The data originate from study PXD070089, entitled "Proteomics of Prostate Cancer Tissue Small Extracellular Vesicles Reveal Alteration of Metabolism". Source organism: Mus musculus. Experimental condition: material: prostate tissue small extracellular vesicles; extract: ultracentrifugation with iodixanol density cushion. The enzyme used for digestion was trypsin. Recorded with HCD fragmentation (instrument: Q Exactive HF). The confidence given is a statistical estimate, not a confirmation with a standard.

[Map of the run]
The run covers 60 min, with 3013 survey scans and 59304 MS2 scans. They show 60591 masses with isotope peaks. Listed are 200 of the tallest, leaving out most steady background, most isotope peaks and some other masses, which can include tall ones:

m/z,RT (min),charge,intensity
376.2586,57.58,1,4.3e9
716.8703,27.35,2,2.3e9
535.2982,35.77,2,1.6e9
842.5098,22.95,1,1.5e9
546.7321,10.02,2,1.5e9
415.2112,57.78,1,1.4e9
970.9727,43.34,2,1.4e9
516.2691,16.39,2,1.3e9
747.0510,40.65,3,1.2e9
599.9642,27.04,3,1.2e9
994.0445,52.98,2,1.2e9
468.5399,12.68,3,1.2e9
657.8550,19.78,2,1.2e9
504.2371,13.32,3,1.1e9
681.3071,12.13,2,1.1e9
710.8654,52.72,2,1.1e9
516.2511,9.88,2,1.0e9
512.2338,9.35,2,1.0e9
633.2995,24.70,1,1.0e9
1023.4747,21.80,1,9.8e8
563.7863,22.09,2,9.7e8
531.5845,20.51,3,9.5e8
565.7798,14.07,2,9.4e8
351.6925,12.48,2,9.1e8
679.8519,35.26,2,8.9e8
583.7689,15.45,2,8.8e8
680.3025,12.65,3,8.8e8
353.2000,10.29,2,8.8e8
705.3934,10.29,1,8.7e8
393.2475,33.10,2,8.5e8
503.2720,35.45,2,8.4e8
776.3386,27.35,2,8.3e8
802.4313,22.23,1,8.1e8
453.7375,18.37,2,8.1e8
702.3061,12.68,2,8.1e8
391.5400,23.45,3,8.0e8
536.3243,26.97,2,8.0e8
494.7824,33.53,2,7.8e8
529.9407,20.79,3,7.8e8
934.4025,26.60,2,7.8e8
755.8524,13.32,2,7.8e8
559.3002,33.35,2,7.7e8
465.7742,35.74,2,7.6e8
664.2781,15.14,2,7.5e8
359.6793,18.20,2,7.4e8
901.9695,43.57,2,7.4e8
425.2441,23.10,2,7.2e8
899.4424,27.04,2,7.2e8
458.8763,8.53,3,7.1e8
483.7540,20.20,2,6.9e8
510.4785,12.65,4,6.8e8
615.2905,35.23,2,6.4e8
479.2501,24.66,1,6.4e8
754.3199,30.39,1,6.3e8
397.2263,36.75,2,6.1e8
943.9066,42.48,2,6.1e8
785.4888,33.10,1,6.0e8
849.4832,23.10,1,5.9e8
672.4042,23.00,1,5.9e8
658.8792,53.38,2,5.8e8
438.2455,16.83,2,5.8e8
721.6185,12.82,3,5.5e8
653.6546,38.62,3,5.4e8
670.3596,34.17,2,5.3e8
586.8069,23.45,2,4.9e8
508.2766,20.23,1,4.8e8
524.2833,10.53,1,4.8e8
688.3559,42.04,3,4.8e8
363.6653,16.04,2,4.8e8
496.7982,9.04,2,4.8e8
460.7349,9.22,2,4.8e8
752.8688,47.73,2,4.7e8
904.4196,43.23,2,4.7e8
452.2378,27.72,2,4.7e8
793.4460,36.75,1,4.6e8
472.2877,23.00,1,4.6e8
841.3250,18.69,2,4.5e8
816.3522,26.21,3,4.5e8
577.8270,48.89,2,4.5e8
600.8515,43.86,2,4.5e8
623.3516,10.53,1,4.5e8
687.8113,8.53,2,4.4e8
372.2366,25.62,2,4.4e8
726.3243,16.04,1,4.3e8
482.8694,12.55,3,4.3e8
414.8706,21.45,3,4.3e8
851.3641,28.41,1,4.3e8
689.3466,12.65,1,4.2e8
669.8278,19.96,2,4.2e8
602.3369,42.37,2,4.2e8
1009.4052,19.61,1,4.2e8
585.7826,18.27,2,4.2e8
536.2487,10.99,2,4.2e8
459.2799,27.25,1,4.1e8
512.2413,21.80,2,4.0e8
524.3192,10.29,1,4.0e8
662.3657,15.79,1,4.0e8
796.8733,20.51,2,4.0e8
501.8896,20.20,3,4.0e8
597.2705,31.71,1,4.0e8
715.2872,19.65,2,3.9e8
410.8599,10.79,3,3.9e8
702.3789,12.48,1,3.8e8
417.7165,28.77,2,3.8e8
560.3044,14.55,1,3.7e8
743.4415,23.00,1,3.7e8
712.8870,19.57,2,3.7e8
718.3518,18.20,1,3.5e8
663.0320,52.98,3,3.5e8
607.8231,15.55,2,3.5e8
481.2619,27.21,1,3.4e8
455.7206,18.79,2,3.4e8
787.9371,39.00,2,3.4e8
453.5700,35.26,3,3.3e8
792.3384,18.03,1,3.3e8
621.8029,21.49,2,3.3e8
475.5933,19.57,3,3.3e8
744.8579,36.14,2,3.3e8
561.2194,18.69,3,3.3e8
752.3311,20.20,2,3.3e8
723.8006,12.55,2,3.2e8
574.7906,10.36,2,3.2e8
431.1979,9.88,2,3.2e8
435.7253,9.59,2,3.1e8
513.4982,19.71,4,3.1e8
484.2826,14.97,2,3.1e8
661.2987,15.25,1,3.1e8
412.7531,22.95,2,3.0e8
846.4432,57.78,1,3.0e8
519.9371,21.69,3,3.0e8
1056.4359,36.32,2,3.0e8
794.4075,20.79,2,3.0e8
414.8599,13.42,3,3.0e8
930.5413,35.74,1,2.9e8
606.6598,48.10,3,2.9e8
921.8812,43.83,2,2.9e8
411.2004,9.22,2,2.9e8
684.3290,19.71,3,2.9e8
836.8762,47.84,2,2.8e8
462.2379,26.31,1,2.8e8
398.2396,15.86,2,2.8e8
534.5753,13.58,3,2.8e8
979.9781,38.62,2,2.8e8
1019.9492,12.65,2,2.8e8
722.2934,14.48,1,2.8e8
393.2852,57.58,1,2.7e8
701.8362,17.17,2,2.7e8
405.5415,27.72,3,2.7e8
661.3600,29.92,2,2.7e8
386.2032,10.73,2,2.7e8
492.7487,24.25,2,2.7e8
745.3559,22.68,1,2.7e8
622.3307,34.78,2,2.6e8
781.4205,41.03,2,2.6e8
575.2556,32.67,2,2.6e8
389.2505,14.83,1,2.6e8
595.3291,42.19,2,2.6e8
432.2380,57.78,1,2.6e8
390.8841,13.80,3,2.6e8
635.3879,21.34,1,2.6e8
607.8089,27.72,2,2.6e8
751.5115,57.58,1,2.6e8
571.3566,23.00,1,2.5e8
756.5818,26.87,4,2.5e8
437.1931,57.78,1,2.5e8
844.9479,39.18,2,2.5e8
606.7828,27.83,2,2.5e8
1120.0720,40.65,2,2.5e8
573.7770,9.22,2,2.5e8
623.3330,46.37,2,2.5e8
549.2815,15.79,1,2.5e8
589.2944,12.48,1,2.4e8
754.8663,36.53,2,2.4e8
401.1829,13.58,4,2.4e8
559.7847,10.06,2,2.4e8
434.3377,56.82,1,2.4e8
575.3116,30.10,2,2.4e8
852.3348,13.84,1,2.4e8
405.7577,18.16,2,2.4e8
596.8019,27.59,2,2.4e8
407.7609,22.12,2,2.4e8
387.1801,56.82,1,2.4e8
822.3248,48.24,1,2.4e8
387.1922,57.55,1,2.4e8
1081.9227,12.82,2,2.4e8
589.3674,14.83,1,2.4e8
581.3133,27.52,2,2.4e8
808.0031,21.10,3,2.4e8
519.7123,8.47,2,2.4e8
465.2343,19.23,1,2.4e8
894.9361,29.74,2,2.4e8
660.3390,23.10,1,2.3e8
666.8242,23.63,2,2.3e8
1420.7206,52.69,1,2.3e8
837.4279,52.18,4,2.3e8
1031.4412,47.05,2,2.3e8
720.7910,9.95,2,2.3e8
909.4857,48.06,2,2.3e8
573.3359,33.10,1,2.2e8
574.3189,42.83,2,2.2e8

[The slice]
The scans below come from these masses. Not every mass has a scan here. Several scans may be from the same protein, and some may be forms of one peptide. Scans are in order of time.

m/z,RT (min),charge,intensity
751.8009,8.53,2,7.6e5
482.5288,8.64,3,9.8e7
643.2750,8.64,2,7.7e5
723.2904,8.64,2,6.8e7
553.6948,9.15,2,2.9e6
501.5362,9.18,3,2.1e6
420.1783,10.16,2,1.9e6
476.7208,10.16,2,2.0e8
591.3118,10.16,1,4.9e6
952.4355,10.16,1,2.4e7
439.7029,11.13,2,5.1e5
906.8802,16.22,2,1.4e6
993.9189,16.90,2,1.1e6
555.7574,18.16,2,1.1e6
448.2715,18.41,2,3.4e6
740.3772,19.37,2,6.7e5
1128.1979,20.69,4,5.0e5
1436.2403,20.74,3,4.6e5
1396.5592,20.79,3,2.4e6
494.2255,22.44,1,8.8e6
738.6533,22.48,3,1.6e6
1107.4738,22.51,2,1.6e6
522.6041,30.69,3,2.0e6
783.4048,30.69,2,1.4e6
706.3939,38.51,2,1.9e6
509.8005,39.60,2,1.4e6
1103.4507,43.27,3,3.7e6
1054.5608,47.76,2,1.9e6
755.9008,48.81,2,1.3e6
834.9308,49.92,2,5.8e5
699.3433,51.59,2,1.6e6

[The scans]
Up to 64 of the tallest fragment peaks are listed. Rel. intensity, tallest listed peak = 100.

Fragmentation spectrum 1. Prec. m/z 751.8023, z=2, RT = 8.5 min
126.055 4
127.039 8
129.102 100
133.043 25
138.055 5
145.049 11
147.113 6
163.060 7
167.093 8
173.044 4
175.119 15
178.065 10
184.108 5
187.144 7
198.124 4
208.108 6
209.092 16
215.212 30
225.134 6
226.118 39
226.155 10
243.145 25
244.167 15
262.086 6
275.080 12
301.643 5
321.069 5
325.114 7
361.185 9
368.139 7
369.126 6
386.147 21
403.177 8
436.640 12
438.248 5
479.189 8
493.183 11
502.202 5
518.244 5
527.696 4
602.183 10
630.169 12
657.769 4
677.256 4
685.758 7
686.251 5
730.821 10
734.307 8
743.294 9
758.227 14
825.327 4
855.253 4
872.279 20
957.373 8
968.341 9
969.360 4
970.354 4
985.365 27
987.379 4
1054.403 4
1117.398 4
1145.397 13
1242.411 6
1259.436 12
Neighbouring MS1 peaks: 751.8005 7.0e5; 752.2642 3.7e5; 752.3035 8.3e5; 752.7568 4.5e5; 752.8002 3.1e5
Fragment annotation: y2 +KP 244.167; y4 +C[Carbamidomethyl]N 518.244; b2 +C[Carbamidomethyl]C[Carbamidomethyl] 321.069; b4 +DH[Carbamidomethyl] 630.169; b5 +Q 758.227; b6 +N 872.279; b6++ 436.640; b7 +L 985.365; b7++ 493.183; b8 +C[Carbamidomethyl] 1145.397; b9 +N 1259.436; y2-H2O 226.155; b6-NH3 855.253; b7-NH3 968.341; b9-NH3 1242.411; b10-NH3++ 685.758; a1 133.043; a4 602.183; a7 957.373; a8 1117.398; precursor-NH3++ 743.294; internal C[Carbamidomethyl]NK 403.177
Candidates, best first:
* C[Carbamidomethyl]C[Carbamidomethyl]DH[Carbamidomethyl]QNLC[Carbamidomethyl]NKP (possible, 45%)
* C[Carbamidomethyl]C[Carbamidomethyl]D[Carbamidomethyl]HQNLC[Carbamidomethyl]NKP (unlikely, 30%)
From: Prostate and testis expressed protein 14 (Pate14, Q3UN54), if the peptide is right

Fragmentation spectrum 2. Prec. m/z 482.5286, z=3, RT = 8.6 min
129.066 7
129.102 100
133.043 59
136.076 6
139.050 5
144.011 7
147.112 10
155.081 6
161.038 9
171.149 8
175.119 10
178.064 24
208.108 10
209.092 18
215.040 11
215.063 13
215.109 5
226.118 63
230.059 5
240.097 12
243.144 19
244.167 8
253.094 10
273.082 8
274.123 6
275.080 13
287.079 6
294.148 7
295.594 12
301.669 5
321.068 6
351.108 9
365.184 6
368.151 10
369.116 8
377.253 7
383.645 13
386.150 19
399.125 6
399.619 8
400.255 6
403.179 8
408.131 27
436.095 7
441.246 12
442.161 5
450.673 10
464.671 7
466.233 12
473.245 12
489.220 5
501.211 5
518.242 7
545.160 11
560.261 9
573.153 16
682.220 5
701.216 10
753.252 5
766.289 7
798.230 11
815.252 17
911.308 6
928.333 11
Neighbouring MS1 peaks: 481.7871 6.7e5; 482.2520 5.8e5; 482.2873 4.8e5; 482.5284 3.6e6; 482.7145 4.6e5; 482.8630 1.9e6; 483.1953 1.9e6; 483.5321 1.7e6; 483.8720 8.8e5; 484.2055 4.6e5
Fragment annotation: y2 +KP 244.167; y4 +C[Carbamidomethyl]N 518.242; b2 +C[Carbamidomethyl]C[Carbamidomethyl] 321.068; b3 +D 436.095; b4 +H 573.153; b4++ 287.079; b5 +Q 701.216; b5++ 351.108; b6 +N 815.252; b6++ 408.131; b7 +L 928.333; b7++ 464.671; y4-NH3 501.211; b6-NH3 798.230; b6-H2O++ 399.125; b6-NH3++ 399.619; b7-NH3 911.308; a1 133.043; a4 545.160
Candidates, best first:
* C[Carbamidomethyl]C[Carbamidomethyl]DHQNLC[Carbamidomethyl]NKP (confident, 99%)
From: Prostate and testis expressed protein 14 (Pate14, Q3UN54)

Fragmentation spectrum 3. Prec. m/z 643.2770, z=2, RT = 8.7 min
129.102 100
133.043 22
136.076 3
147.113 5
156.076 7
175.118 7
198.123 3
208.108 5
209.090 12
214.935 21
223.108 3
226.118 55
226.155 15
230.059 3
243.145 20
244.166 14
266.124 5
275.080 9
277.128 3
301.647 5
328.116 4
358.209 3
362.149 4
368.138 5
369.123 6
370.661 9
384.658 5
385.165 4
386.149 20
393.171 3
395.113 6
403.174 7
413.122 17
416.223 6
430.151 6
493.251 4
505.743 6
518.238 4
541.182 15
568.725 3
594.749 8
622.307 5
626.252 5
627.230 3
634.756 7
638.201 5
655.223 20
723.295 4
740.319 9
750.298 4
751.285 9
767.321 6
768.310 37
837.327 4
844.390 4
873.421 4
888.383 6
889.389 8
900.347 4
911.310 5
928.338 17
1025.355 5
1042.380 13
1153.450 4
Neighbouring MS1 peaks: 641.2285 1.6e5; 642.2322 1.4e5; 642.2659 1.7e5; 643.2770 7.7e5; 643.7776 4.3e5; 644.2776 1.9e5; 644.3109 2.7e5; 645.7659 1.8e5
Relative to scan 2, the neutral mass is about 160.02 Da lighter. The two peak together, so the shorter may have broken off the longer in the ion source. The peaks in common include scan 2's y2 and y4. Shifted by that mass, divided by the ion's charge: that scan's b4 to 413.122 (b3 here), b5 to 541.182 (b4 here), b6 to 655.223 (b5 here), b6++ to 328.116 (b5++ here), b7 to 768.310 (b6 here).
Fragment annotation: y2 +KP 244.166; y3 +N 358.209; y4 +C[Carbamidomethyl] 518.238; y7 +QNL 873.421; y8++ +H 505.743; b3 +C[Carbamidomethyl]DH 413.122; b4 +Q 541.182; b5 +N 655.223; b5++ 328.116; b6 +L 768.310; b6++ 384.658; b7 +C[Carbamidomethyl] 928.338; b8 +N 1042.380; y2-H2O 226.155; b3-H2O 395.113; b5-NH3 638.201; b6-H2O 750.298; b6-NH3 751.285; b7-NH3 911.310; b8-NH3 1025.355; b9-NH3 1153.450; a1 133.043; a5 627.230; a7 900.347; precursor-NH3++ 634.756; internal C[Carbamidomethyl]NK 403.174; internal HQNL 493.251
Candidates, best first:
* C[Carbamidomethyl]DHQNLC[Carbamidomethyl]NKP (confident, 99%)
From: Prostate and testis expressed protein 14 (Pate14, Q3UN54)

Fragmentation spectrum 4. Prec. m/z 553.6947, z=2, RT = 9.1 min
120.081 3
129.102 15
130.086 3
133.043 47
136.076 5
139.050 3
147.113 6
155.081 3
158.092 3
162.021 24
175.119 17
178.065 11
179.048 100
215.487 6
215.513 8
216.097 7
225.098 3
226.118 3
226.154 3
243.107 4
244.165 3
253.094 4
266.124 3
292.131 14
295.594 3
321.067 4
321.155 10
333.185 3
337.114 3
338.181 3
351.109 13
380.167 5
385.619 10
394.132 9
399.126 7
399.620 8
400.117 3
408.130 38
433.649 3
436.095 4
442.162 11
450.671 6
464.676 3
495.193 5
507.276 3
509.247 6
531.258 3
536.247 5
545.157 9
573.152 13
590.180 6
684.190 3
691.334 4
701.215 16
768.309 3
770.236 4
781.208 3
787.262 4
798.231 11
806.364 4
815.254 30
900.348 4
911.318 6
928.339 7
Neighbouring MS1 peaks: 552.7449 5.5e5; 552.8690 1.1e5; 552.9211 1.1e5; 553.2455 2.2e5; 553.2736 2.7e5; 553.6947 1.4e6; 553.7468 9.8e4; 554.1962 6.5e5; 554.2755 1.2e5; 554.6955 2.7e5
Against scan 2, the neutral mass is about 339.19 Da lighter. Recurring here: scan 2's b3, b4, b5, b5++, b6, b6++, b7 and b7++. Shifted by that mass: that scan's y4 to 179.048 (y1 here).
Fragment annotation: y1 +C[Carbamidomethyl] 179.048; y2 +L 292.131; b2 +C[Carbamidomethyl]C[Carbamidomethyl] 321.067; b3 +D 436.095; b4 +H 573.152; b5 +Q 701.215; b5++ 351.109; b6 +N 815.254; b6++ 408.130; b7 +L 928.339; b7++ 464.676; y6-H2O 768.309; b5-NH3 684.190; b6-NH3 798.231; b6-H2O++ 399.126; b6-NH3++ 399.620; b7-NH3 911.318; a1 133.043; a4 545.157; a6 787.262; a7 900.348; internal DH-CO 225.098; internal QN 243.107; internal DH 253.094; internal HQ 266.124; internal HQN 380.167; internal DHQN 495.193
Candidates, best first:
* C[Carbamidomethyl]C[Carbamidomethyl]DHQNLC[Carbamidomethyl] (confident, 98%)
From: Prostate and testis expressed protein 14 (Pate14, Q3UN54)

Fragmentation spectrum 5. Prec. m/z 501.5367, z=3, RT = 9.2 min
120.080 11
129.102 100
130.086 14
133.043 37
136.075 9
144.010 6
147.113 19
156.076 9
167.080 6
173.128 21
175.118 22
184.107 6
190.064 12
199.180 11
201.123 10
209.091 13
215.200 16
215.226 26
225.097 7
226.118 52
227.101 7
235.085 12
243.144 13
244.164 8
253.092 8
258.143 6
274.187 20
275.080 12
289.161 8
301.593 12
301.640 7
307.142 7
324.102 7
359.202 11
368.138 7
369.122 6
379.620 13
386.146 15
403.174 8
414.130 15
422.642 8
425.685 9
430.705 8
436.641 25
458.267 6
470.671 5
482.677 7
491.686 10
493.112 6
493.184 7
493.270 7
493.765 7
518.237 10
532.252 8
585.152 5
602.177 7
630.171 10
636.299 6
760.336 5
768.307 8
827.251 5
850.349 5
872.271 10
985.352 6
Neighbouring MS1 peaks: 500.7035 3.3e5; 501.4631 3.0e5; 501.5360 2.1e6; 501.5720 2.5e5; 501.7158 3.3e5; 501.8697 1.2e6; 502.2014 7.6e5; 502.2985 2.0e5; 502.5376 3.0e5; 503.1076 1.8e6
Compared with scan 2, the neutral mass is about 57.02 Da heavier. The peaks in common include that scan's y2 and y4. Moved by the same mass, divided by the ion's charge: scan 2's b3 to 493.112, b4 to 630.171, b5++ to 379.620, b6 to 872.271, b6++ to 436.641.
Fragment annotation: y2 +KP 244.164; y4 +C[Carbamidomethyl]N 518.237; b3 +C[Carbamidomethyl]C[Carbamidomethyl]D[Carbamidomethyl] 493.112; b4 +H 630.171; b5++ +Q 379.620; b6 +N 872.271; b6++ 436.641; b7 +L 985.352; b7++ 493.184; a1 133.043; a4 602.177
Candidates, best first:
* C[Carbamidomethyl]C[Carbamidomethyl]D[Carbamidomethyl]HQNLC[Carbamidomethyl]NKP (possible, 55%)
* C[Carbamidomethyl]C[Carbamidomethyl]DH[Carbamidomethyl]QNLC[Carbamidomethyl]NKP (unlikely, 20%)
From: Prostate and testis expressed protein 14 (Pate14, Q3UN54), if the peptide is right

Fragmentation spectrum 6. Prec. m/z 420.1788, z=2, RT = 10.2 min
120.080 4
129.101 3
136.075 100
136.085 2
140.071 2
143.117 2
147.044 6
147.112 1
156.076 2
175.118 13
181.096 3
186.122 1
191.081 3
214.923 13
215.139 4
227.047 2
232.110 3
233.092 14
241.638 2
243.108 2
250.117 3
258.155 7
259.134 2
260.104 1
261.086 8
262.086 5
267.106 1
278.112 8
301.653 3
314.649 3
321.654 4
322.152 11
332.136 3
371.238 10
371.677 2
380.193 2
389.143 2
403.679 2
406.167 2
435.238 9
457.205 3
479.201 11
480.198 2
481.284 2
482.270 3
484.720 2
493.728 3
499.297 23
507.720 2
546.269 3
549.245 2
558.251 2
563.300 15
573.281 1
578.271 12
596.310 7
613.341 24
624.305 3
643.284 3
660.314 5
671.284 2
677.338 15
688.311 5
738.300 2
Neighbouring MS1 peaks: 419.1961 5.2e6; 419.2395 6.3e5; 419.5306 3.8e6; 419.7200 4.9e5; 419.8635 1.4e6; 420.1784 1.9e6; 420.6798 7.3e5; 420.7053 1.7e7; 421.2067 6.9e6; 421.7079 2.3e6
Fragment annotation: y1 +R 175.118; y4 +SC[Carbamidomethyl]G 479.201; y5 +V 578.271; y6 +C[Carbamidomethyl] 738.300; b2 +TC[Carbamidomethyl] 262.086
Candidates, best first:
* TC[Carbamidomethyl]VSC[Carbamidomethyl]GR (possible, 55%)
From: Prostate and testis expressed protein 14 (Pate14, Q3UN54), if the peptide is right

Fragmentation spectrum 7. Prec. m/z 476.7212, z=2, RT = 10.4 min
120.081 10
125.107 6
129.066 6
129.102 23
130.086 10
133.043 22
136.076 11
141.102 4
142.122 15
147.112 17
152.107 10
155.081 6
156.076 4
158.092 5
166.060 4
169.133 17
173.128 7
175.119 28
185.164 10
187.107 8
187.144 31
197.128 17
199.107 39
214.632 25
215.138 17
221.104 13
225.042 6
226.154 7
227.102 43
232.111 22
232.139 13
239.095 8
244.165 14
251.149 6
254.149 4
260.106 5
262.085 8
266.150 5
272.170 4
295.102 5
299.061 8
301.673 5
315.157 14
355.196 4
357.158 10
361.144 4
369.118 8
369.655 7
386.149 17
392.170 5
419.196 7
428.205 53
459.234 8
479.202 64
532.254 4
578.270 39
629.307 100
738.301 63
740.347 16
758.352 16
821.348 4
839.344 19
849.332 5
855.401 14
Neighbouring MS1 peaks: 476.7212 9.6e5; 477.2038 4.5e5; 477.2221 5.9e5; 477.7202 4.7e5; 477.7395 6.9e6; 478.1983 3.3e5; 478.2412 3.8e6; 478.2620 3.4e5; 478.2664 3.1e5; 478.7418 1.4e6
Fragment annotation: y1 +R 175.119; y2 +G 232.139; y3 +C[Carbamidomethyl] 392.170; y4 +S 479.202; y5 +V 578.270; y6 +C[Carbamidomethyl] 738.301; y6++ 369.655; y7 +T 839.344; b2 +LT 215.138; y1-NH3 158.092; y6-NH3++ 361.144; b2-H2O 197.128; b3-H2O 357.158; a2 187.144; Imm-C(cam) 133.043
Candidates, best first:
* LTC[Carbamidomethyl]VSC[Carbamidomethyl]GR (confident, 99%)
From: Prostate and testis expressed protein 14 (Pate14, Q3UN54)

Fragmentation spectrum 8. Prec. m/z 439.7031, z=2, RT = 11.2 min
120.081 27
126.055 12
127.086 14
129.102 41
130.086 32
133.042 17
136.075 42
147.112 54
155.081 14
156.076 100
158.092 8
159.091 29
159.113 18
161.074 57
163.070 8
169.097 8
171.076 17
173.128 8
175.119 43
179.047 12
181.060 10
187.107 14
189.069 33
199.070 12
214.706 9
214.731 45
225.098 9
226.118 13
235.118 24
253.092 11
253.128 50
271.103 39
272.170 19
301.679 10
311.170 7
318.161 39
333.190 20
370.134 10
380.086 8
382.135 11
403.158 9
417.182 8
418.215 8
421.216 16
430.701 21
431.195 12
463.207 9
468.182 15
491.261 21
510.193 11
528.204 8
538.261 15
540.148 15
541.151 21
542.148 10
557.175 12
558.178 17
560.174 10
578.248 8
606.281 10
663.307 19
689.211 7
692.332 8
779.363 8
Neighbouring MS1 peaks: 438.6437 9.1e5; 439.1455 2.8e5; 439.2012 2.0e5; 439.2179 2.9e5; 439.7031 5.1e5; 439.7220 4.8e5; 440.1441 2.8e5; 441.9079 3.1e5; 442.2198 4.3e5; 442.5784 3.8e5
Fragment annotation: y1 +K 147.112; y2 +W 333.190; y4 +SA 491.261; y5 +D 606.281; y6 +G 663.307; y1-H2O 129.102; y1-NH3 130.086; b2-NH3 199.070; b4-H2O 370.134; b6-H2O 528.204; precursor-H2O++ 430.701; Imm-W 159.091
Candidates, best first:
* QSGDSAWK (confident, 99%)
From: Titin (Ttn, A2ASS6)

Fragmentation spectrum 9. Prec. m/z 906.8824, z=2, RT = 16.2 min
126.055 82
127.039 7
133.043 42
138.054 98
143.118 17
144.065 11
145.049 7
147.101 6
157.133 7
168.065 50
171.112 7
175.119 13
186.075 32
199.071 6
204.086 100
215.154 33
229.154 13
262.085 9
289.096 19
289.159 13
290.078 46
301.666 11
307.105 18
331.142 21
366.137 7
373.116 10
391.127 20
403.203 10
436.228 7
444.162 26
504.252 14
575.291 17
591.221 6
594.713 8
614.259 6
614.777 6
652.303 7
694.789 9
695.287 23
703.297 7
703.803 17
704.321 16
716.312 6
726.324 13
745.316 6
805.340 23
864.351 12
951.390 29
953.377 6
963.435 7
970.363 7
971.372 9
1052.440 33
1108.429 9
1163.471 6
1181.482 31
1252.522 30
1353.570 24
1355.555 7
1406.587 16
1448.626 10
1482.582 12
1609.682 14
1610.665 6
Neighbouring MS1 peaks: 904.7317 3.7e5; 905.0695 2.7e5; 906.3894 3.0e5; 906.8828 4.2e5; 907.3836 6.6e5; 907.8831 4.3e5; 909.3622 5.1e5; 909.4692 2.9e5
Fragment annotation: y1 +R 175.119; y2 +N 289.159; y3 +N 403.203; y4 +T 504.252; y5 +A 575.291; y6 +E 704.321; y7 +C[Carbamidomethyl] 864.351; y8 +S 951.390; y9 +T 1052.440; y10 +E 1181.482; y11 +A 1252.522; y12 +T 1353.570; b2 +GI 171.112; b3 +C[Carbamidomethyl] 331.142; y10-H2O 1163.471; b6-H2O 614.259; a2 143.118; internal C[Carbamidomethyl]ET-H2O 373.116; internal C[Carbamidomethyl]ET 391.127; Imm-C(cam) 133.043
Candidates, best first:
* GIC[Carbamidomethyl]ETAETSC[Carbamidomethyl]EATNNR (confident, 99%)
From: Prostate and testis expressed protein 14 (Pate14, Q3UN54)

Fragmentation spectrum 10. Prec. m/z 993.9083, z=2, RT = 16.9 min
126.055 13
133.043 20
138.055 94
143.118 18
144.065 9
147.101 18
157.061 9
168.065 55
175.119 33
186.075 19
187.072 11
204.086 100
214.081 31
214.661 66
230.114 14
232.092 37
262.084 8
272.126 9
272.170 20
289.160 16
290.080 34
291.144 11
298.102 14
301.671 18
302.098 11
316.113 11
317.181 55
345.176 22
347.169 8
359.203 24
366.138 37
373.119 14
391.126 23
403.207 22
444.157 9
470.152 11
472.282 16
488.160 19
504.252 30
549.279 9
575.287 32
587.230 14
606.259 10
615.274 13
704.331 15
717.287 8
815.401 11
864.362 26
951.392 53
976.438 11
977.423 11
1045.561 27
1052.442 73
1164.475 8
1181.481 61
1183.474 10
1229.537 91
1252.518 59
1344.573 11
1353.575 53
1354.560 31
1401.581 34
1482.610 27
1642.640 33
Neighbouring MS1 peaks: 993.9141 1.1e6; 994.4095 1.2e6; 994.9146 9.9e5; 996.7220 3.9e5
Relative to scan 9, the neutral mass is about 174.05 Da heavier. The peaks in common include scan 9's y5, y6, y7, y8, y9, y10, y11 and y12.
Fragment annotation: y1 +R 175.119; y2 +N 289.160; y3 +N 403.207; y4 +T 504.252; y5 +A 575.287; y6 +E 704.331; y7 +C[Carbamidomethyl] 864.362; y8 +S 951.392; y9 +T 1052.442; y10 +E 1181.481; y11 +A 1252.518; y12 +T 1353.575; y13 +E 1482.610; y14 +C[Carbamidomethyl] 1642.640; b3 +SSG 232.092; b4 +I 345.176; b2-H2O 157.061; b3-H2O 214.081; b7-H2O 717.287; a4 317.181; internal C[Carbamidomethyl]ET-H2O 373.119; internal C[Carbamidomethyl]ET 391.126; Imm-C(cam) 133.043
Candidates, best first:
* SSGIC[Carbamidomethyl]ETAETSC[Carbamidomethyl]EATNNR (confident, 99%)
From: Prostate and testis expressed protein 14 (Pate14, Q3UN54)

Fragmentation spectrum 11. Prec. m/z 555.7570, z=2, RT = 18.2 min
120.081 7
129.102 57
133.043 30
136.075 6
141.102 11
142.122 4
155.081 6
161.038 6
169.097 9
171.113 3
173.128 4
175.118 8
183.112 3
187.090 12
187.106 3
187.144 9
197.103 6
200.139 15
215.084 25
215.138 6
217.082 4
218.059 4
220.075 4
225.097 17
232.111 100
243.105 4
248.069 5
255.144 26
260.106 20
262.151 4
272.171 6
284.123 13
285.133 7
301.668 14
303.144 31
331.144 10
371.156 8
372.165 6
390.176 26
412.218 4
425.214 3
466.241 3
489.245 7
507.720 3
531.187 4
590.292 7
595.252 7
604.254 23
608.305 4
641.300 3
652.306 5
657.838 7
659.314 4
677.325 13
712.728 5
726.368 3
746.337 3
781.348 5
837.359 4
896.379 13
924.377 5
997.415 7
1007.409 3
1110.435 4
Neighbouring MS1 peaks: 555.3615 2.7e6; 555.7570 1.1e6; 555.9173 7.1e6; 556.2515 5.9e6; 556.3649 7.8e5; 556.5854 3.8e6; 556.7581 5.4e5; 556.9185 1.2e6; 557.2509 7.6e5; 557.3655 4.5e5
Fragment annotation: y1 +R 175.118; y2 +S 262.151; y5 +NFE 652.306; y6 +E 781.348; y7 +D 896.379; y8 +T 997.415; b2 +LT 215.138; a2 187.144; Imm-F 120.081
Candidates, best first:
* LTDENFESR (probable, 90%)
From: Protein disulfide-isomerase A3 (Pdia3, P27773)

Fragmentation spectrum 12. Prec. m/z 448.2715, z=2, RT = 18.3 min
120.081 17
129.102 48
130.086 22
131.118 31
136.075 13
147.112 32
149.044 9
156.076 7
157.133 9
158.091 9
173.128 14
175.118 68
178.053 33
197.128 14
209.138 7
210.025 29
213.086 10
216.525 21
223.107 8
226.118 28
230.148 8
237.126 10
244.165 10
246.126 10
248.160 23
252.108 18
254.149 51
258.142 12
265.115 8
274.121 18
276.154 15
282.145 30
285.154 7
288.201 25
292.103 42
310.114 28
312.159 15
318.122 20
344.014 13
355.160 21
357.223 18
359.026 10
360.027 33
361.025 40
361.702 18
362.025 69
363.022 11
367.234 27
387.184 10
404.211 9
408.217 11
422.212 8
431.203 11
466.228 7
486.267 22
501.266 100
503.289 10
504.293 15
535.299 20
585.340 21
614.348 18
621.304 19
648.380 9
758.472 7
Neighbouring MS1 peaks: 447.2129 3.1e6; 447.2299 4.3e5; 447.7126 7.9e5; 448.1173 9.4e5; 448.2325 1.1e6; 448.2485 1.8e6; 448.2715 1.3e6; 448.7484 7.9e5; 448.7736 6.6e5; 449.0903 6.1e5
Fragment annotation: y1 +K 147.112; y2 +T 248.160; y7 758.472; b2 +HN 252.108; b4 +LG 422.212; b5 +I 535.299; b6 +L 648.380; y1-H2O 129.102; y1-NH3 130.086; y2-H2O 230.148
Candidates, best first:
* HNLGILTK (possible, 45%)
* HNLGLLTK (possible, 45%)
From: H-2 class II histocompatibility antigen, A-D alpha chain (H2-Aa, P04228) (or a close relative)

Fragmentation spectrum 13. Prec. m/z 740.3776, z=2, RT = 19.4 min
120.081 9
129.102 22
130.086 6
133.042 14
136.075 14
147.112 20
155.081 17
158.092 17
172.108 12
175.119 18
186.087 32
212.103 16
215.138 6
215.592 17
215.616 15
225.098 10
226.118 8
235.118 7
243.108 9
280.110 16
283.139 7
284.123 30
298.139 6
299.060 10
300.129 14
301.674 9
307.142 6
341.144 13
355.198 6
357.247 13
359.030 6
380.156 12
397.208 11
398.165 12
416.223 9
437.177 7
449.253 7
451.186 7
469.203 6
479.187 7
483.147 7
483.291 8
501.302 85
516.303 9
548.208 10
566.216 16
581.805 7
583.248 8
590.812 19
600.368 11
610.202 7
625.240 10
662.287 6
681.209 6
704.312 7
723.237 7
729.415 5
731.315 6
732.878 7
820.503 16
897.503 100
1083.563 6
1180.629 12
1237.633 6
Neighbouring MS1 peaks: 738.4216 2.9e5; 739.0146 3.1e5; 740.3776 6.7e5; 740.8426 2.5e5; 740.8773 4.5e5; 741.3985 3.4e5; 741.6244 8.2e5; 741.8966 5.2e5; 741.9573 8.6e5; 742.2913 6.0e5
Fragment annotation: y1 +K 147.112; y5 501.302; y6 +V 600.368; y7 +E 729.415; y9 +PA 897.503; y9++ 449.253; y11 +GE 1083.563; y12 +P 1180.629; y12++ 590.812; y13 +G 1237.633; b2 +NA 186.087; b3 +G 243.108; b4 +G 300.129; b7 +PGE 583.248; y1-H2O 129.102; y1-NH3 130.086; y5-H2O 483.291; y12-H2O++ 581.805; b3-H2O 225.098; b5-NH3 380.156; b6-NH3 437.177; b7-NH3 566.216; b8-H2O 662.287; a2 158.092; internal GP 155.081; internal GGP 212.103; internal AGGP 283.139; internal PGE 284.123; internal EPA 298.139; internal GPGE 341.144; internal VPGT 355.198; internal PAEV 397.208
Candidates, best first:
* NAGGPGEPAEVPGTVK (confident, 99%)
From: Titin (Ttn, A2ASS6)

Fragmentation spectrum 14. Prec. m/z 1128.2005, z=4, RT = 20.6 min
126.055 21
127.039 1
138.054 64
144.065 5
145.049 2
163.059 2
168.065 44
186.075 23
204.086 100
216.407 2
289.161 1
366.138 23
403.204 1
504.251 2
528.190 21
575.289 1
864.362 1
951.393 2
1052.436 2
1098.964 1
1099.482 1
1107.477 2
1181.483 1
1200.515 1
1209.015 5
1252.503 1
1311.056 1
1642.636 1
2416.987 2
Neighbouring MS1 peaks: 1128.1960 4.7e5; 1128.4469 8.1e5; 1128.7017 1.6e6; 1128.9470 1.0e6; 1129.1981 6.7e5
Fragment annotation: y2 +NR 289.161; y3 +N 403.204; y4 +T 504.251; y5 +A 575.289; y7 +C[Carbamidomethyl]E 864.362; y8 +S 951.393; y9 +T 1052.436; y10 +E 1181.483; y14 1642.636; ox HexNAc fragment 138.054; ox HexNAc fragment 144.065; ox HexNAc-2H2O 168.065; ox HexNAc-H2O 186.075; ox HexNAc 204.086; ox HexHexNAc 366.138; ox Hex2HexNAc 528.190; Y0++ 1107.477; Y1++ 1209.015
Candidates, best first:
* LNSSGIC[Carbamidomethyl]ETAETSC[Carbamidomethyl]EATNNR with an N-glycan of about 2296 Da, composition not settled (probable, 90%)
From: Prostate and testis expressed protein 14 (Pate14, Q3UN54)

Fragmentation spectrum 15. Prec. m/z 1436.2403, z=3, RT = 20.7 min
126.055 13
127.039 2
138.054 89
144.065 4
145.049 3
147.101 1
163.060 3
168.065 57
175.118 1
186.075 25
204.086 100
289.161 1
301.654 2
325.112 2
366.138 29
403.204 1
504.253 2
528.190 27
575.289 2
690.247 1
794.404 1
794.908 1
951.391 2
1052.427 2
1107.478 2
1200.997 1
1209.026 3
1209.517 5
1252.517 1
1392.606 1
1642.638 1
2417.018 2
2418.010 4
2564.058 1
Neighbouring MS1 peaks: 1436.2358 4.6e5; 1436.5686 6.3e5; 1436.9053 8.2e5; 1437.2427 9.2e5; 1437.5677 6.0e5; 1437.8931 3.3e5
Fragment annotation: y1 +R 175.118; y2 +N 289.161; y3 +N 403.204; y4 +T 504.253; y5 +A 575.289; y8 +SC[Carbamidomethyl]E 951.391; y11 +AET 1252.517; y14 +C[Carbamidomethyl]ET 1642.638; ox HexNAc fragment 138.054; ox HexNAc fragment 144.065; ox HexNAc-2H2O 168.065; ox HexNAc-H2O 186.075; ox HexNAc 204.086; ox HexHexNAc 366.138; ox Hex2HexNAc 528.190; Y0++ 1107.478; Y1 2417.018; Y1 isotope 2418.010
Candidates, best first:
* LNSSGIC[Carbamidomethyl]ETAETSC[Carbamidomethyl]EATNNR, glycosylated (about 2093 Da of glycan, composition uncertain) (probable, 90%)
From: Prostate and testis expressed protein 14 (Pate14, Q3UN54)

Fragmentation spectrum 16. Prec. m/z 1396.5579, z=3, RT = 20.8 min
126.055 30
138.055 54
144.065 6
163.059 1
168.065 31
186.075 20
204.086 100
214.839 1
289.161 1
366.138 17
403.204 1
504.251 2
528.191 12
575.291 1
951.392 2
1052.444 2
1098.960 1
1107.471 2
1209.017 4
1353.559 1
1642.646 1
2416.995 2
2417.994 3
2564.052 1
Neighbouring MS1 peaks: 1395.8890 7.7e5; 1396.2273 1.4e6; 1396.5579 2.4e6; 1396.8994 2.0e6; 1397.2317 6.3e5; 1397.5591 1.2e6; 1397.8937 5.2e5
Fragment annotation: y2 +NR 289.161; y3 +N 403.204; y4 +T 504.251; y5 +A 575.291; y8 +SC[Carbamidomethyl]E 951.392; y9 +T 1052.444; y12 +TAE 1353.559; y14 +C[Carbamidomethyl]E 1642.646; ox HexNAc fragment 138.055; ox HexNAc fragment 144.065; ox HexNAc-2H2O 168.065; ox HexNAc-H2O 186.075; ox HexNAc 204.086; ox HexHexNAc 366.138; ox Hex2HexNAc 528.191; Y0++ 1107.471; Y1++ 1209.017; Y1 2416.995; Y1 isotope 2417.994
Candidates, best first:
* LNSSGIC[Carbamidomethyl]ETAETSC[Carbamidomethyl]EATNNR, glycosylated (about 1972 Da of glycan, composition uncertain), taking the precursor as the M+2 isotope peak (probable, 90%)
From: Prostate and testis expressed protein 14 (Pate14, Q3UN54)

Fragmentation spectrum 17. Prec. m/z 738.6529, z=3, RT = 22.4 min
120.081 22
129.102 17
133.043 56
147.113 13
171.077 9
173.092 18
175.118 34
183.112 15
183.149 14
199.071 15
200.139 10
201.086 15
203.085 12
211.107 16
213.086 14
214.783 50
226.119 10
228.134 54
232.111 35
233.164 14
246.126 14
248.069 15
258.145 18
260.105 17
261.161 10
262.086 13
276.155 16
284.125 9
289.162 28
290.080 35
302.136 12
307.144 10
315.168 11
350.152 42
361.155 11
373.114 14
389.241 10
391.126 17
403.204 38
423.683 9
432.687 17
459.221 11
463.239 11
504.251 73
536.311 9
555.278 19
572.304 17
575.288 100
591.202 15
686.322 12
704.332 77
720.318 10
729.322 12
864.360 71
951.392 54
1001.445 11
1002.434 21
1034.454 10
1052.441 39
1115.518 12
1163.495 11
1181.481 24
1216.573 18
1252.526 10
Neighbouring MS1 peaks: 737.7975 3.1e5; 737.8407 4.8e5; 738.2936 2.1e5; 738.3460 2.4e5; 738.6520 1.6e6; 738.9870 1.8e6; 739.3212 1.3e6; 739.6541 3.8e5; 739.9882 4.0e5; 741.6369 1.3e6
Against scan 10, this peptide measures about 227.13 Da heavier. Recurring here: that scan's y4, y5, y6, y7, y8, y9, y10 and y11. Shifted by that mass: that scan's b3 to 459.221 (b5 here), b4 to 572.304 (b6 here).
Fragment annotation: y1 +R 175.118; y2 +N 289.162; y3 +N 403.204; y4 +T 504.251; y5 +A 575.288; y6 +E 704.332; y7 +C[Carbamidomethyl] 864.360; y7++ 432.687; y8 +S 951.392; y9 +T 1052.441; y10 +E 1181.481; y11 +A 1252.526; b2 +LN 228.134; b3 +S 315.168; b5 +SG 459.221; b6 +I 572.304; y6-H2O 686.322; y7-H2O++ 423.683; b2-NH3 211.107; b6-NH3 555.278; a2 200.139; internal TA 173.092; internal AE 201.086; internal SC[Carbamidomethyl] 248.069; internal SGI 258.145; internal C[Carbamidomethyl]E-CO 262.086; internal ETA-H2O 284.125; internal C[Carbamidomethyl]E 290.080; internal ETA 302.136; internal C[Carbamidomethyl]ET 391.126; Imm-C(cam) 133.043
Candidates, best first:
* LNSSGIC[Carbamidomethyl]ETAETSC[Carbamidomethyl]EATNNR (confident, 99%)
From: Prostate and testis expressed protein 14 (Pate14, Q3UN54)

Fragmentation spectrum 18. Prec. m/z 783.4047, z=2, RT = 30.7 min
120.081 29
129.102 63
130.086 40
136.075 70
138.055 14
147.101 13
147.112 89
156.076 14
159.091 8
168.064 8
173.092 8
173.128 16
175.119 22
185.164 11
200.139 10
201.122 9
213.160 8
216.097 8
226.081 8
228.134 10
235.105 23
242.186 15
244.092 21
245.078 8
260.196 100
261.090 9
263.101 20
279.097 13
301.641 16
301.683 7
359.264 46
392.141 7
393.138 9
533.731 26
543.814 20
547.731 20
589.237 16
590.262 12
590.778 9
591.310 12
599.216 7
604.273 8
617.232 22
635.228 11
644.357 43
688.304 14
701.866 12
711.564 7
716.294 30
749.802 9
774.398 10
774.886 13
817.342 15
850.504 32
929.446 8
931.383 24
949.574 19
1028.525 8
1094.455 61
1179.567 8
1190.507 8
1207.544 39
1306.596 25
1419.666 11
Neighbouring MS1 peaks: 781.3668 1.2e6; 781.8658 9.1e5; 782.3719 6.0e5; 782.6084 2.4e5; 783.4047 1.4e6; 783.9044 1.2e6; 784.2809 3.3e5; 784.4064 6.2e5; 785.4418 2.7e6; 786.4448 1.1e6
Fragment annotation: y1 +K 147.112; y2 +L 260.196; y3 +V 359.264; y7 850.504; y8 +V 949.574; y9++ +H 543.814; y12++ +GGS 644.357; y13++ +D 701.866; b2 +YD 279.097; b4 +GG 393.138; b6 +SH 617.232; b7 +V 716.294; b8 +T 817.342; b9 +N 931.383; b10 +Y 1094.455; b10++ 547.731; b11 +I 1207.544; b11++ 604.273; b12 +V 1306.596; b13 +L 1419.666; y1-H2O 129.102; y1-NH3 130.086; y2-H2O 242.186; b2-H2O 261.090; b6-H2O 599.216; b11-NH3 1190.507; a6 589.237; a7 688.304; precursor-H2O++ 774.398; precursor-NH3++ 774.886; internal VT-CO 173.128; internal IV-CO 185.164; internal VT 201.122; internal IV 213.160; internal TN 216.097; Imm-Y 136.075
Candidates, best first:
* YDGGSHVTNYIVLK (confident, 99%)
From: Titin (Ttn, A2ASS6)

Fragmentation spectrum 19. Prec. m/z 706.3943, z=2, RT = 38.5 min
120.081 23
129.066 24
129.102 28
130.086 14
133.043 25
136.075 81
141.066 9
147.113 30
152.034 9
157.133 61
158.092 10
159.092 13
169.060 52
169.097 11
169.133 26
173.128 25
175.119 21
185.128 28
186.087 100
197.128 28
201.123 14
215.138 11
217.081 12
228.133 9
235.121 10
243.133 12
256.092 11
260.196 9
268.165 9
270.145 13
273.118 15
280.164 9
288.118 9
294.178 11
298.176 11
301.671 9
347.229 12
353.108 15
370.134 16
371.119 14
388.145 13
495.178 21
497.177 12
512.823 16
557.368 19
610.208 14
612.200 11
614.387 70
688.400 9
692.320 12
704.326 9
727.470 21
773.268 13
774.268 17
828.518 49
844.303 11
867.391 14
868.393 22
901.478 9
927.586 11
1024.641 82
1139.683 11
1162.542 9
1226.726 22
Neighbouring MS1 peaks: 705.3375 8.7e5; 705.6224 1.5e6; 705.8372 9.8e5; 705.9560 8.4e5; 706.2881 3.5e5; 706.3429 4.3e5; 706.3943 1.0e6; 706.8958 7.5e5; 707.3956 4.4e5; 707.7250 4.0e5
Fragment annotation: y1 +K 147.113; y3 +TV 347.229; y5 +PL 557.368; y6 +G 614.387; y7 +I 727.470; y8 +T 828.518; y9 +V 927.586; y10 +P 1024.641; y10++ 512.823; b2 +GQ 186.087; b3 +S 273.118; b4 +D 388.145; y1-H2O 129.102; y1-NH3 130.086; b2-NH3 169.060; b3-NH3 256.092; b4-H2O 370.134; b4-NH3 371.119; a2 158.092; internal PV-CO 169.133; internal VT-CO 173.128; internal PV 197.128; internal VT 201.123; internal TI 215.138; internal IGP 268.165; internal PVT-H2O 280.164; internal PVT 298.176
Candidates, best first:
* GQSDPVTIGPLTVK (confident, 99%)
From: Titin (Ttn, A2ASS6)

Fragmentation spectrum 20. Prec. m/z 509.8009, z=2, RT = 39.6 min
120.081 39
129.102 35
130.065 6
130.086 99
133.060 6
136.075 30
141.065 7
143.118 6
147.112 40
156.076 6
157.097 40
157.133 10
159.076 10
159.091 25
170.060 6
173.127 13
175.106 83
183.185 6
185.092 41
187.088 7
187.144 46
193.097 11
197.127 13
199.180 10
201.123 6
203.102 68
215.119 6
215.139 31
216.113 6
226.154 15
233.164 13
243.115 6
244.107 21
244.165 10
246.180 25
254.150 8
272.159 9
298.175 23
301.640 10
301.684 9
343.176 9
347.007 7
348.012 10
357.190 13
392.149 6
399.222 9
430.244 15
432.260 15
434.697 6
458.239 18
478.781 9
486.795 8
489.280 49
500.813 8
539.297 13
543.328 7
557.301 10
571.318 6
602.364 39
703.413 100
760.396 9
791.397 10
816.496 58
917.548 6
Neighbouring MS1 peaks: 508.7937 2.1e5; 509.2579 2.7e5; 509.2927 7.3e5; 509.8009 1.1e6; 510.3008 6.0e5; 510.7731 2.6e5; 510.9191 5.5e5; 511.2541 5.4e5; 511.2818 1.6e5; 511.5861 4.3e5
Fragment annotation: y1 +K 147.112; y2 +V 246.180; y3 +W 432.260; y4 +G 489.280; y5 +I 602.364; y5++ 301.684; y6 +T 703.413; y7 +I 816.496; y8 +T 917.548; b2 +TT 203.102; y1-H2O 129.102; y1-NH3 130.086; b2-H2O 185.092; b3-H2O 298.175; b4-H2O 399.222; a2 175.106; internal TI-CO 187.144; internal TI-H2O 197.127; internal TI 215.139; internal GW-CO 216.113; internal GW 244.107; internal TIG-H2O 254.150; internal TIG 272.159; internal GWV 343.176; internal IGW 357.190; internal TIGW 458.239; Imm-W 159.091
Candidates, best first:
* TTITIGWVK (confident, 99%)
From: Titin (Ttn, A2ASS6)

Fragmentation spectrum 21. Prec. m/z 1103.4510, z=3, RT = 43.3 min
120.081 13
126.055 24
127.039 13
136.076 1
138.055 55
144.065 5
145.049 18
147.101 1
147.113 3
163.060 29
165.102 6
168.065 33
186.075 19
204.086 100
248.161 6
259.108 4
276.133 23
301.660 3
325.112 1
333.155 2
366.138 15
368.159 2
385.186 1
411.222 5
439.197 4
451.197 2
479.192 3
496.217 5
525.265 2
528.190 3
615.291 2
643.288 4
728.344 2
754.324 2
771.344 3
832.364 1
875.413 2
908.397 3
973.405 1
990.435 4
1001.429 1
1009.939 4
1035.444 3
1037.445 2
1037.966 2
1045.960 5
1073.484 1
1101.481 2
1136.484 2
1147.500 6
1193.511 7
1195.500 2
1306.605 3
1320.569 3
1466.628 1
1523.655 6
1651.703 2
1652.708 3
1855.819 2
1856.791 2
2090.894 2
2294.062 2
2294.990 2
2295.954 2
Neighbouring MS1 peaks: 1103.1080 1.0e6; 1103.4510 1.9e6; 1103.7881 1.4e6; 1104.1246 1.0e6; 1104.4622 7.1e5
Fragment annotation: y1 +K 147.113; y2 +T 248.161; y3 +Y 411.222; y4 +N 525.265; y6 +C[Carbamidomethyl]F 832.364; y8 +GT 990.435; y11 +GC[Carbamidomethyl]L 1320.569; y14 +GFQ 1652.708; y15++ +Y 908.397; b2 +FQ 276.133; b3 +Y 439.197; b4 +G 496.217; b5 +F 643.288; b6 +Q 771.344; b9 +GC[Carbamidomethyl]L 1101.481; y8-NH3 973.405; b2-NH3 259.108; b4-NH3 479.192; b6-NH3 754.324; a5 615.291; a9 1073.484; ox HexNAc fragment 138.055; ox HexNAc fragment 144.065; ox HexNAc-2H2O 168.065; ox HexNAc-H2O 186.075; ox HexNAc 204.086; ox HexHexNAc 366.138; ox Hex2HexNAc 528.190; Y0++ 1045.960; Y1++ 1147.500; Y0 2090.894; internal GFQ 333.155; internal YGF 368.159; Imm-F 120.081; Imm-Y 136.076
Candidates, best first:
* FQYGFQGC[Carbamidomethyl]LGTC[Carbamidomethyl]FN[Glycan:HexNAc2Hex5]YTK selected as M+1 (probable, 90%)
From: Prostate and testis expressed protein 14 (Pate14, Q3UN54)

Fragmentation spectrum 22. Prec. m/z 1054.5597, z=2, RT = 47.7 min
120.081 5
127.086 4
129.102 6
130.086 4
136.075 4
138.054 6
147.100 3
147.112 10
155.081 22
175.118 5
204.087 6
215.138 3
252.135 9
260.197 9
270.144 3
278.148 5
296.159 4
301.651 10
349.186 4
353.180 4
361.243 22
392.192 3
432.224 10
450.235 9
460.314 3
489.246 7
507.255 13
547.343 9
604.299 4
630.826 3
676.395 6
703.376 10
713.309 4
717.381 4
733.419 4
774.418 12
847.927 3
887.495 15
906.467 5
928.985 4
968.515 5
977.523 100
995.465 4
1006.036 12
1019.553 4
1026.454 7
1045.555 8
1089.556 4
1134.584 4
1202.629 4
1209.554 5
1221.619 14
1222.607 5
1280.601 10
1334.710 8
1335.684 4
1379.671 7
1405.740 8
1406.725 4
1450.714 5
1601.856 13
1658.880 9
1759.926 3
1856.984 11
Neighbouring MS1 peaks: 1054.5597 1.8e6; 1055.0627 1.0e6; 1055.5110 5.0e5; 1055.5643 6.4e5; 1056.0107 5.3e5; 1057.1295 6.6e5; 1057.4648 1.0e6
Fragment annotation: y1 +K 147.112; y2 +L 260.197; y3 +T 361.243; y4 +V 460.314; y5 +S 547.343; y8 +TEE 906.467; y9 +I 1019.553; y10 +D 1134.584; y11 +S 1221.619; y12 +I 1334.710; y13 +A 1405.740; y15 +PV 1601.856; y16 +G 1658.880; y17 +T 1759.926; y18 +P 1856.984; y18++ 928.985; y19++ +P 977.523; y20++ +G 1006.036; b2 +PG 155.081; b3 +P 252.135; b4 +P 349.186; b5 +T 450.235; b6 +G 507.255; b8 +PV 703.376; b9 +A 774.418; b10 +I 887.495; b12 +SD 1089.556; b13 +I 1202.629; y1-H2O 129.102; y1-NH3 130.086; y19-H2O++ 968.515; b5-H2O 432.224; b6-H2O 489.246; a2 127.086; precursor-H2O++ 1045.555; internal IT 215.138; internal PPT-H2O 278.148; internal PPT 296.159; internal GPPT 353.180
Candidates, best first:
* PGPPTGPVAISDITEESVTLK (confident, 99%)
From: Titin (Ttn, A2ASS6)

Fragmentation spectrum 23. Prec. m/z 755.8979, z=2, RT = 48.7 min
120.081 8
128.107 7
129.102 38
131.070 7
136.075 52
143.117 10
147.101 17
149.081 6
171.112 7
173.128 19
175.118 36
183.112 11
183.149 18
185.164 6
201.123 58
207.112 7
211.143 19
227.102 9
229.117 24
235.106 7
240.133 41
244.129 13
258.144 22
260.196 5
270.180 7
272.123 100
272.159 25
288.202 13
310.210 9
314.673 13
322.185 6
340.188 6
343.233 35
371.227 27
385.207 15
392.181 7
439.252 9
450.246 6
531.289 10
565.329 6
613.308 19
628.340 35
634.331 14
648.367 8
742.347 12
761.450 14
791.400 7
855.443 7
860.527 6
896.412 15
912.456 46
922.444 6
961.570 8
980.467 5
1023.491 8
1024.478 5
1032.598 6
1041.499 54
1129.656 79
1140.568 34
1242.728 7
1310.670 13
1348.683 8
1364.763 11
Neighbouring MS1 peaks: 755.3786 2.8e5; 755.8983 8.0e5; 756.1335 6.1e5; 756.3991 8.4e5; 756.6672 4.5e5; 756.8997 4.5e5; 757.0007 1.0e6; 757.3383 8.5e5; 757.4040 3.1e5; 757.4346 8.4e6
Fragment annotation: y1 +R 175.118; y2 +F 322.185; y3 +Q 450.246; y4 +Y 613.308; y5 +E 742.347; y6 +L 855.443; y7 +G 912.456; y8 +E 1041.499; y9 +V 1140.568; y11 +GL 1310.670; b2 +VT 201.123; b3 +G 258.144; b4 +L 371.227; y8-H2O 1023.491; y8-NH3 1024.478; b2-H2O 183.112; b3-H2O 240.133; a2 173.128; a4 343.233; internal GL-CO 143.117; internal GL 171.112; internal VE 229.117; internal GLV 270.180; internal TGL 272.159; Imm-F 120.081; Imm-Y 136.075
Candidates, best first:
* VTGLVEGLEYQFR (confident, 99%)
From: Titin (Ttn, A2ASS6)

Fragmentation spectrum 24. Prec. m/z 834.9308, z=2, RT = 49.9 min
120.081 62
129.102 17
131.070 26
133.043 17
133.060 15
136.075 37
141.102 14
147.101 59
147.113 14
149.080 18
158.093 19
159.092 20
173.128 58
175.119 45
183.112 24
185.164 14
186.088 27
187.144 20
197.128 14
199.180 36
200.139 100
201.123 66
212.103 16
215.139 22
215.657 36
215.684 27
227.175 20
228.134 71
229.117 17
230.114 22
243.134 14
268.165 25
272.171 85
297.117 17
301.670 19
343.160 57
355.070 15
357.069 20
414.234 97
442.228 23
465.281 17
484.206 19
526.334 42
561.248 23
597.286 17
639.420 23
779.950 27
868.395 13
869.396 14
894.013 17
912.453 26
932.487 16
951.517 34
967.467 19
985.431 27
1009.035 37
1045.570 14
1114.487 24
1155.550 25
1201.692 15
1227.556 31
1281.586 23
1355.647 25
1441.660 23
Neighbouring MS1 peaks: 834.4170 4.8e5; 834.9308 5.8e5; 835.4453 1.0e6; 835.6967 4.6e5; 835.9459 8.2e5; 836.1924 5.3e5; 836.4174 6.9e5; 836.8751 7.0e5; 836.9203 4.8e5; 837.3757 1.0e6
Fragment annotation: y1 +R 175.119; y7 912.453; y9 +NE 1155.550; y11 +SL 1355.647; b2 +TV 201.123; y1-NH3 158.093; b2-H2O 183.112; a2 173.128; Imm-F 120.081; Imm-Y 136.075
Candidates, best first:
* TVISLNEGEQYLFR (likely, 65%)
From: Titin (Ttn, A2ASS6), if the peptide is right

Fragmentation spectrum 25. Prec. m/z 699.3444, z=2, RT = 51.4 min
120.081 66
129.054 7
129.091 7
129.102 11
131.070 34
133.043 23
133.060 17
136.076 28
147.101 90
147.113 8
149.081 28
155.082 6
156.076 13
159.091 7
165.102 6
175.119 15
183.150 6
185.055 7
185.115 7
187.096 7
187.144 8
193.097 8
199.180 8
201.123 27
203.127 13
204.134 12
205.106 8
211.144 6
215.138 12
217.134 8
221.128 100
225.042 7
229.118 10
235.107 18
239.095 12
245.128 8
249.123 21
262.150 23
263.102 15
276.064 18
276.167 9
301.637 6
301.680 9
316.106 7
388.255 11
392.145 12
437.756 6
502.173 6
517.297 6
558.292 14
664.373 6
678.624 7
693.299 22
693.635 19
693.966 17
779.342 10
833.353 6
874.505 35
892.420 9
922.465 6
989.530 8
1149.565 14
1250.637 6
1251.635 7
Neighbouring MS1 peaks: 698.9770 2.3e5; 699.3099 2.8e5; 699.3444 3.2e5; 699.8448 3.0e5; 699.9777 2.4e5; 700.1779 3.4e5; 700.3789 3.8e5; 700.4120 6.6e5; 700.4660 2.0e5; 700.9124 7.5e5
Fragment annotation: y1 +K 147.113; y2 +G 204.134; y4 +AI 388.255; y5 +E 517.297; y6 +F 664.373; y8 +PL 874.505; y8++ 437.756; y9 +D 989.530; y10 +C[Carbamidomethyl] 1149.565; b2 +TF 249.123; y1-H2O 129.102; a2 221.128; internal PLFEA 558.292; Imm-F 120.081; Imm-C(cam) 133.043
Candidates, best first:
* TFC[Carbamidomethyl]DPLFEAIGK (confident, 99%)
From: Caveolin-1 (Cav1, P49817)

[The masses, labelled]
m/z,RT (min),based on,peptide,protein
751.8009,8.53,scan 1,C[Carbamidomethyl]C[Carbamidomethyl]DH[Carbamidomethyl]QNLC[Carbamidomethyl]NKP (only a guess),"Pate14, if the peptide is right"
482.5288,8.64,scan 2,C[Carbamidomethyl]C[Carbamidomethyl]DHQNLC[Carbamidomethyl]NKP,Pate14
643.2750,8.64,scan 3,C[Carbamidomethyl]DHQNLC[Carbamidomethyl]NKP,Pate14
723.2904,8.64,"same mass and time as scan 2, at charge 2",C[Carbamidomethyl]C[Carbamidomethyl]DHQNLC[Carbamidomethyl]NKP,Pate14
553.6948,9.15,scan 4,C[Carbamidomethyl]C[Carbamidomethyl]DHQNLC[Carbamidomethyl],Pate14
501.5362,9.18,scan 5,C[Carbamidomethyl]C[Carbamidomethyl]D[Carbamidomethyl]HQNLC[Carbamidomethyl]NKP (uncertain),"Pate14, if the peptide is right"
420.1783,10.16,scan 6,TC[Carbamidomethyl]VSC[Carbamidomethyl]GR (uncertain),"Pate14, if the peptide is right"
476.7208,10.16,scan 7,LTC[Carbamidomethyl]VSC[Carbamidomethyl]GR,Pate14
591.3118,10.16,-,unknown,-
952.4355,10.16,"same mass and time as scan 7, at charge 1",LTC[Carbamidomethyl]VSC[Carbamidomethyl]GR,Pate14
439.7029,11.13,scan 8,QSGDSAWK,Ttn
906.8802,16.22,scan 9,GIC[Carbamidomethyl]ETAETSC[Carbamidomethyl]EATNNR,Pate14
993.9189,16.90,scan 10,SSGIC[Carbamidomethyl]ETAETSC[Carbamidomethyl]EATNNR,Pate14
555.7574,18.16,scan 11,LTDENFESR,Pdia3
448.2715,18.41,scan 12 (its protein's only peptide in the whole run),HNLGILTK (I or L uncertain),H2-Aa (or a close relative) (rests on one peptide)
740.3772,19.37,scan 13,NAGGPGEPAEVPGTVK,Ttn
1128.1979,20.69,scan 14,"LNSSGIC[Carbamidomethyl]ETAETSC[Carbamidomethyl]EATNNR with an N-glycan of about 2296 Da, composition not settled",Pate14
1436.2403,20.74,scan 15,"LNSSGIC[Carbamidomethyl]ETAETSC[Carbamidomethyl]EATNNR, glycosylated (about 2093 Da of glycan, composition uncertain)",Pate14
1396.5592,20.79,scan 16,"LNSSGIC[Carbamidomethyl]ETAETSC[Carbamidomethyl]EATNNR carrying about 1972 Da of N-glycan of unsettled composition, taking the precursor as the M+2 isotope peak",Pate14
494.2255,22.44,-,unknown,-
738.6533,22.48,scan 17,LNSSGIC[Carbamidomethyl]ETAETSC[Carbamidomethyl]EATNNR,Pate14
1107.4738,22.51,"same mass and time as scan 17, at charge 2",LNSSGIC[Carbamidomethyl]ETAETSC[Carbamidomethyl]EATNNR,Pate14
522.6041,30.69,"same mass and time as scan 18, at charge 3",YDGGSHVTNYIVLK,Ttn
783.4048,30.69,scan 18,YDGGSHVTNYIVLK,Ttn
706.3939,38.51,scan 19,GQSDPVTIGPLTVK,Ttn
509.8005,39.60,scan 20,TTITIGWVK,Ttn
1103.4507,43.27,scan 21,FQYGFQGC[Carbamidomethyl]LGTC[Carbamidomethyl]FN[Glycan:HexNAc2Hex5]YTK selected as M+1,Pate14
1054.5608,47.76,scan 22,PGPPTGPVAISDITEESVTLK,Ttn
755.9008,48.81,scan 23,VTGLVEGLEYQFR,Ttn
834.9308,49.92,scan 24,TVISLNEGEQYLFR (uncertain),"Ttn, if the peptide is right"
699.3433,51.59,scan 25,TFC[Carbamidomethyl]DPLFEAIGK,Cav1

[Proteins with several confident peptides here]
- Scans 2, 3, 4, 7, 9, 10, 14, 15, 16, 17 and 21: 8 peptides of Prostate and testis expressed protein 14 (Pate14, Q3UN54). These scans cover residues 22-49, 62-78 and 89-99 of its 99 residues. Scans 1, 5 and 6 may belong here too.
- Scans 8, 13, 18, 19, 20, 22 and 23: 7 peptides of Titin (Ttn, A2ASS6). These scans cover residues 27887-27895, 28359-28379, 28385-28398, 29331-29344, 30691-30703, 31900-31915 and 32260-32267 of its 35213 residues. Scan 24 may belong here too.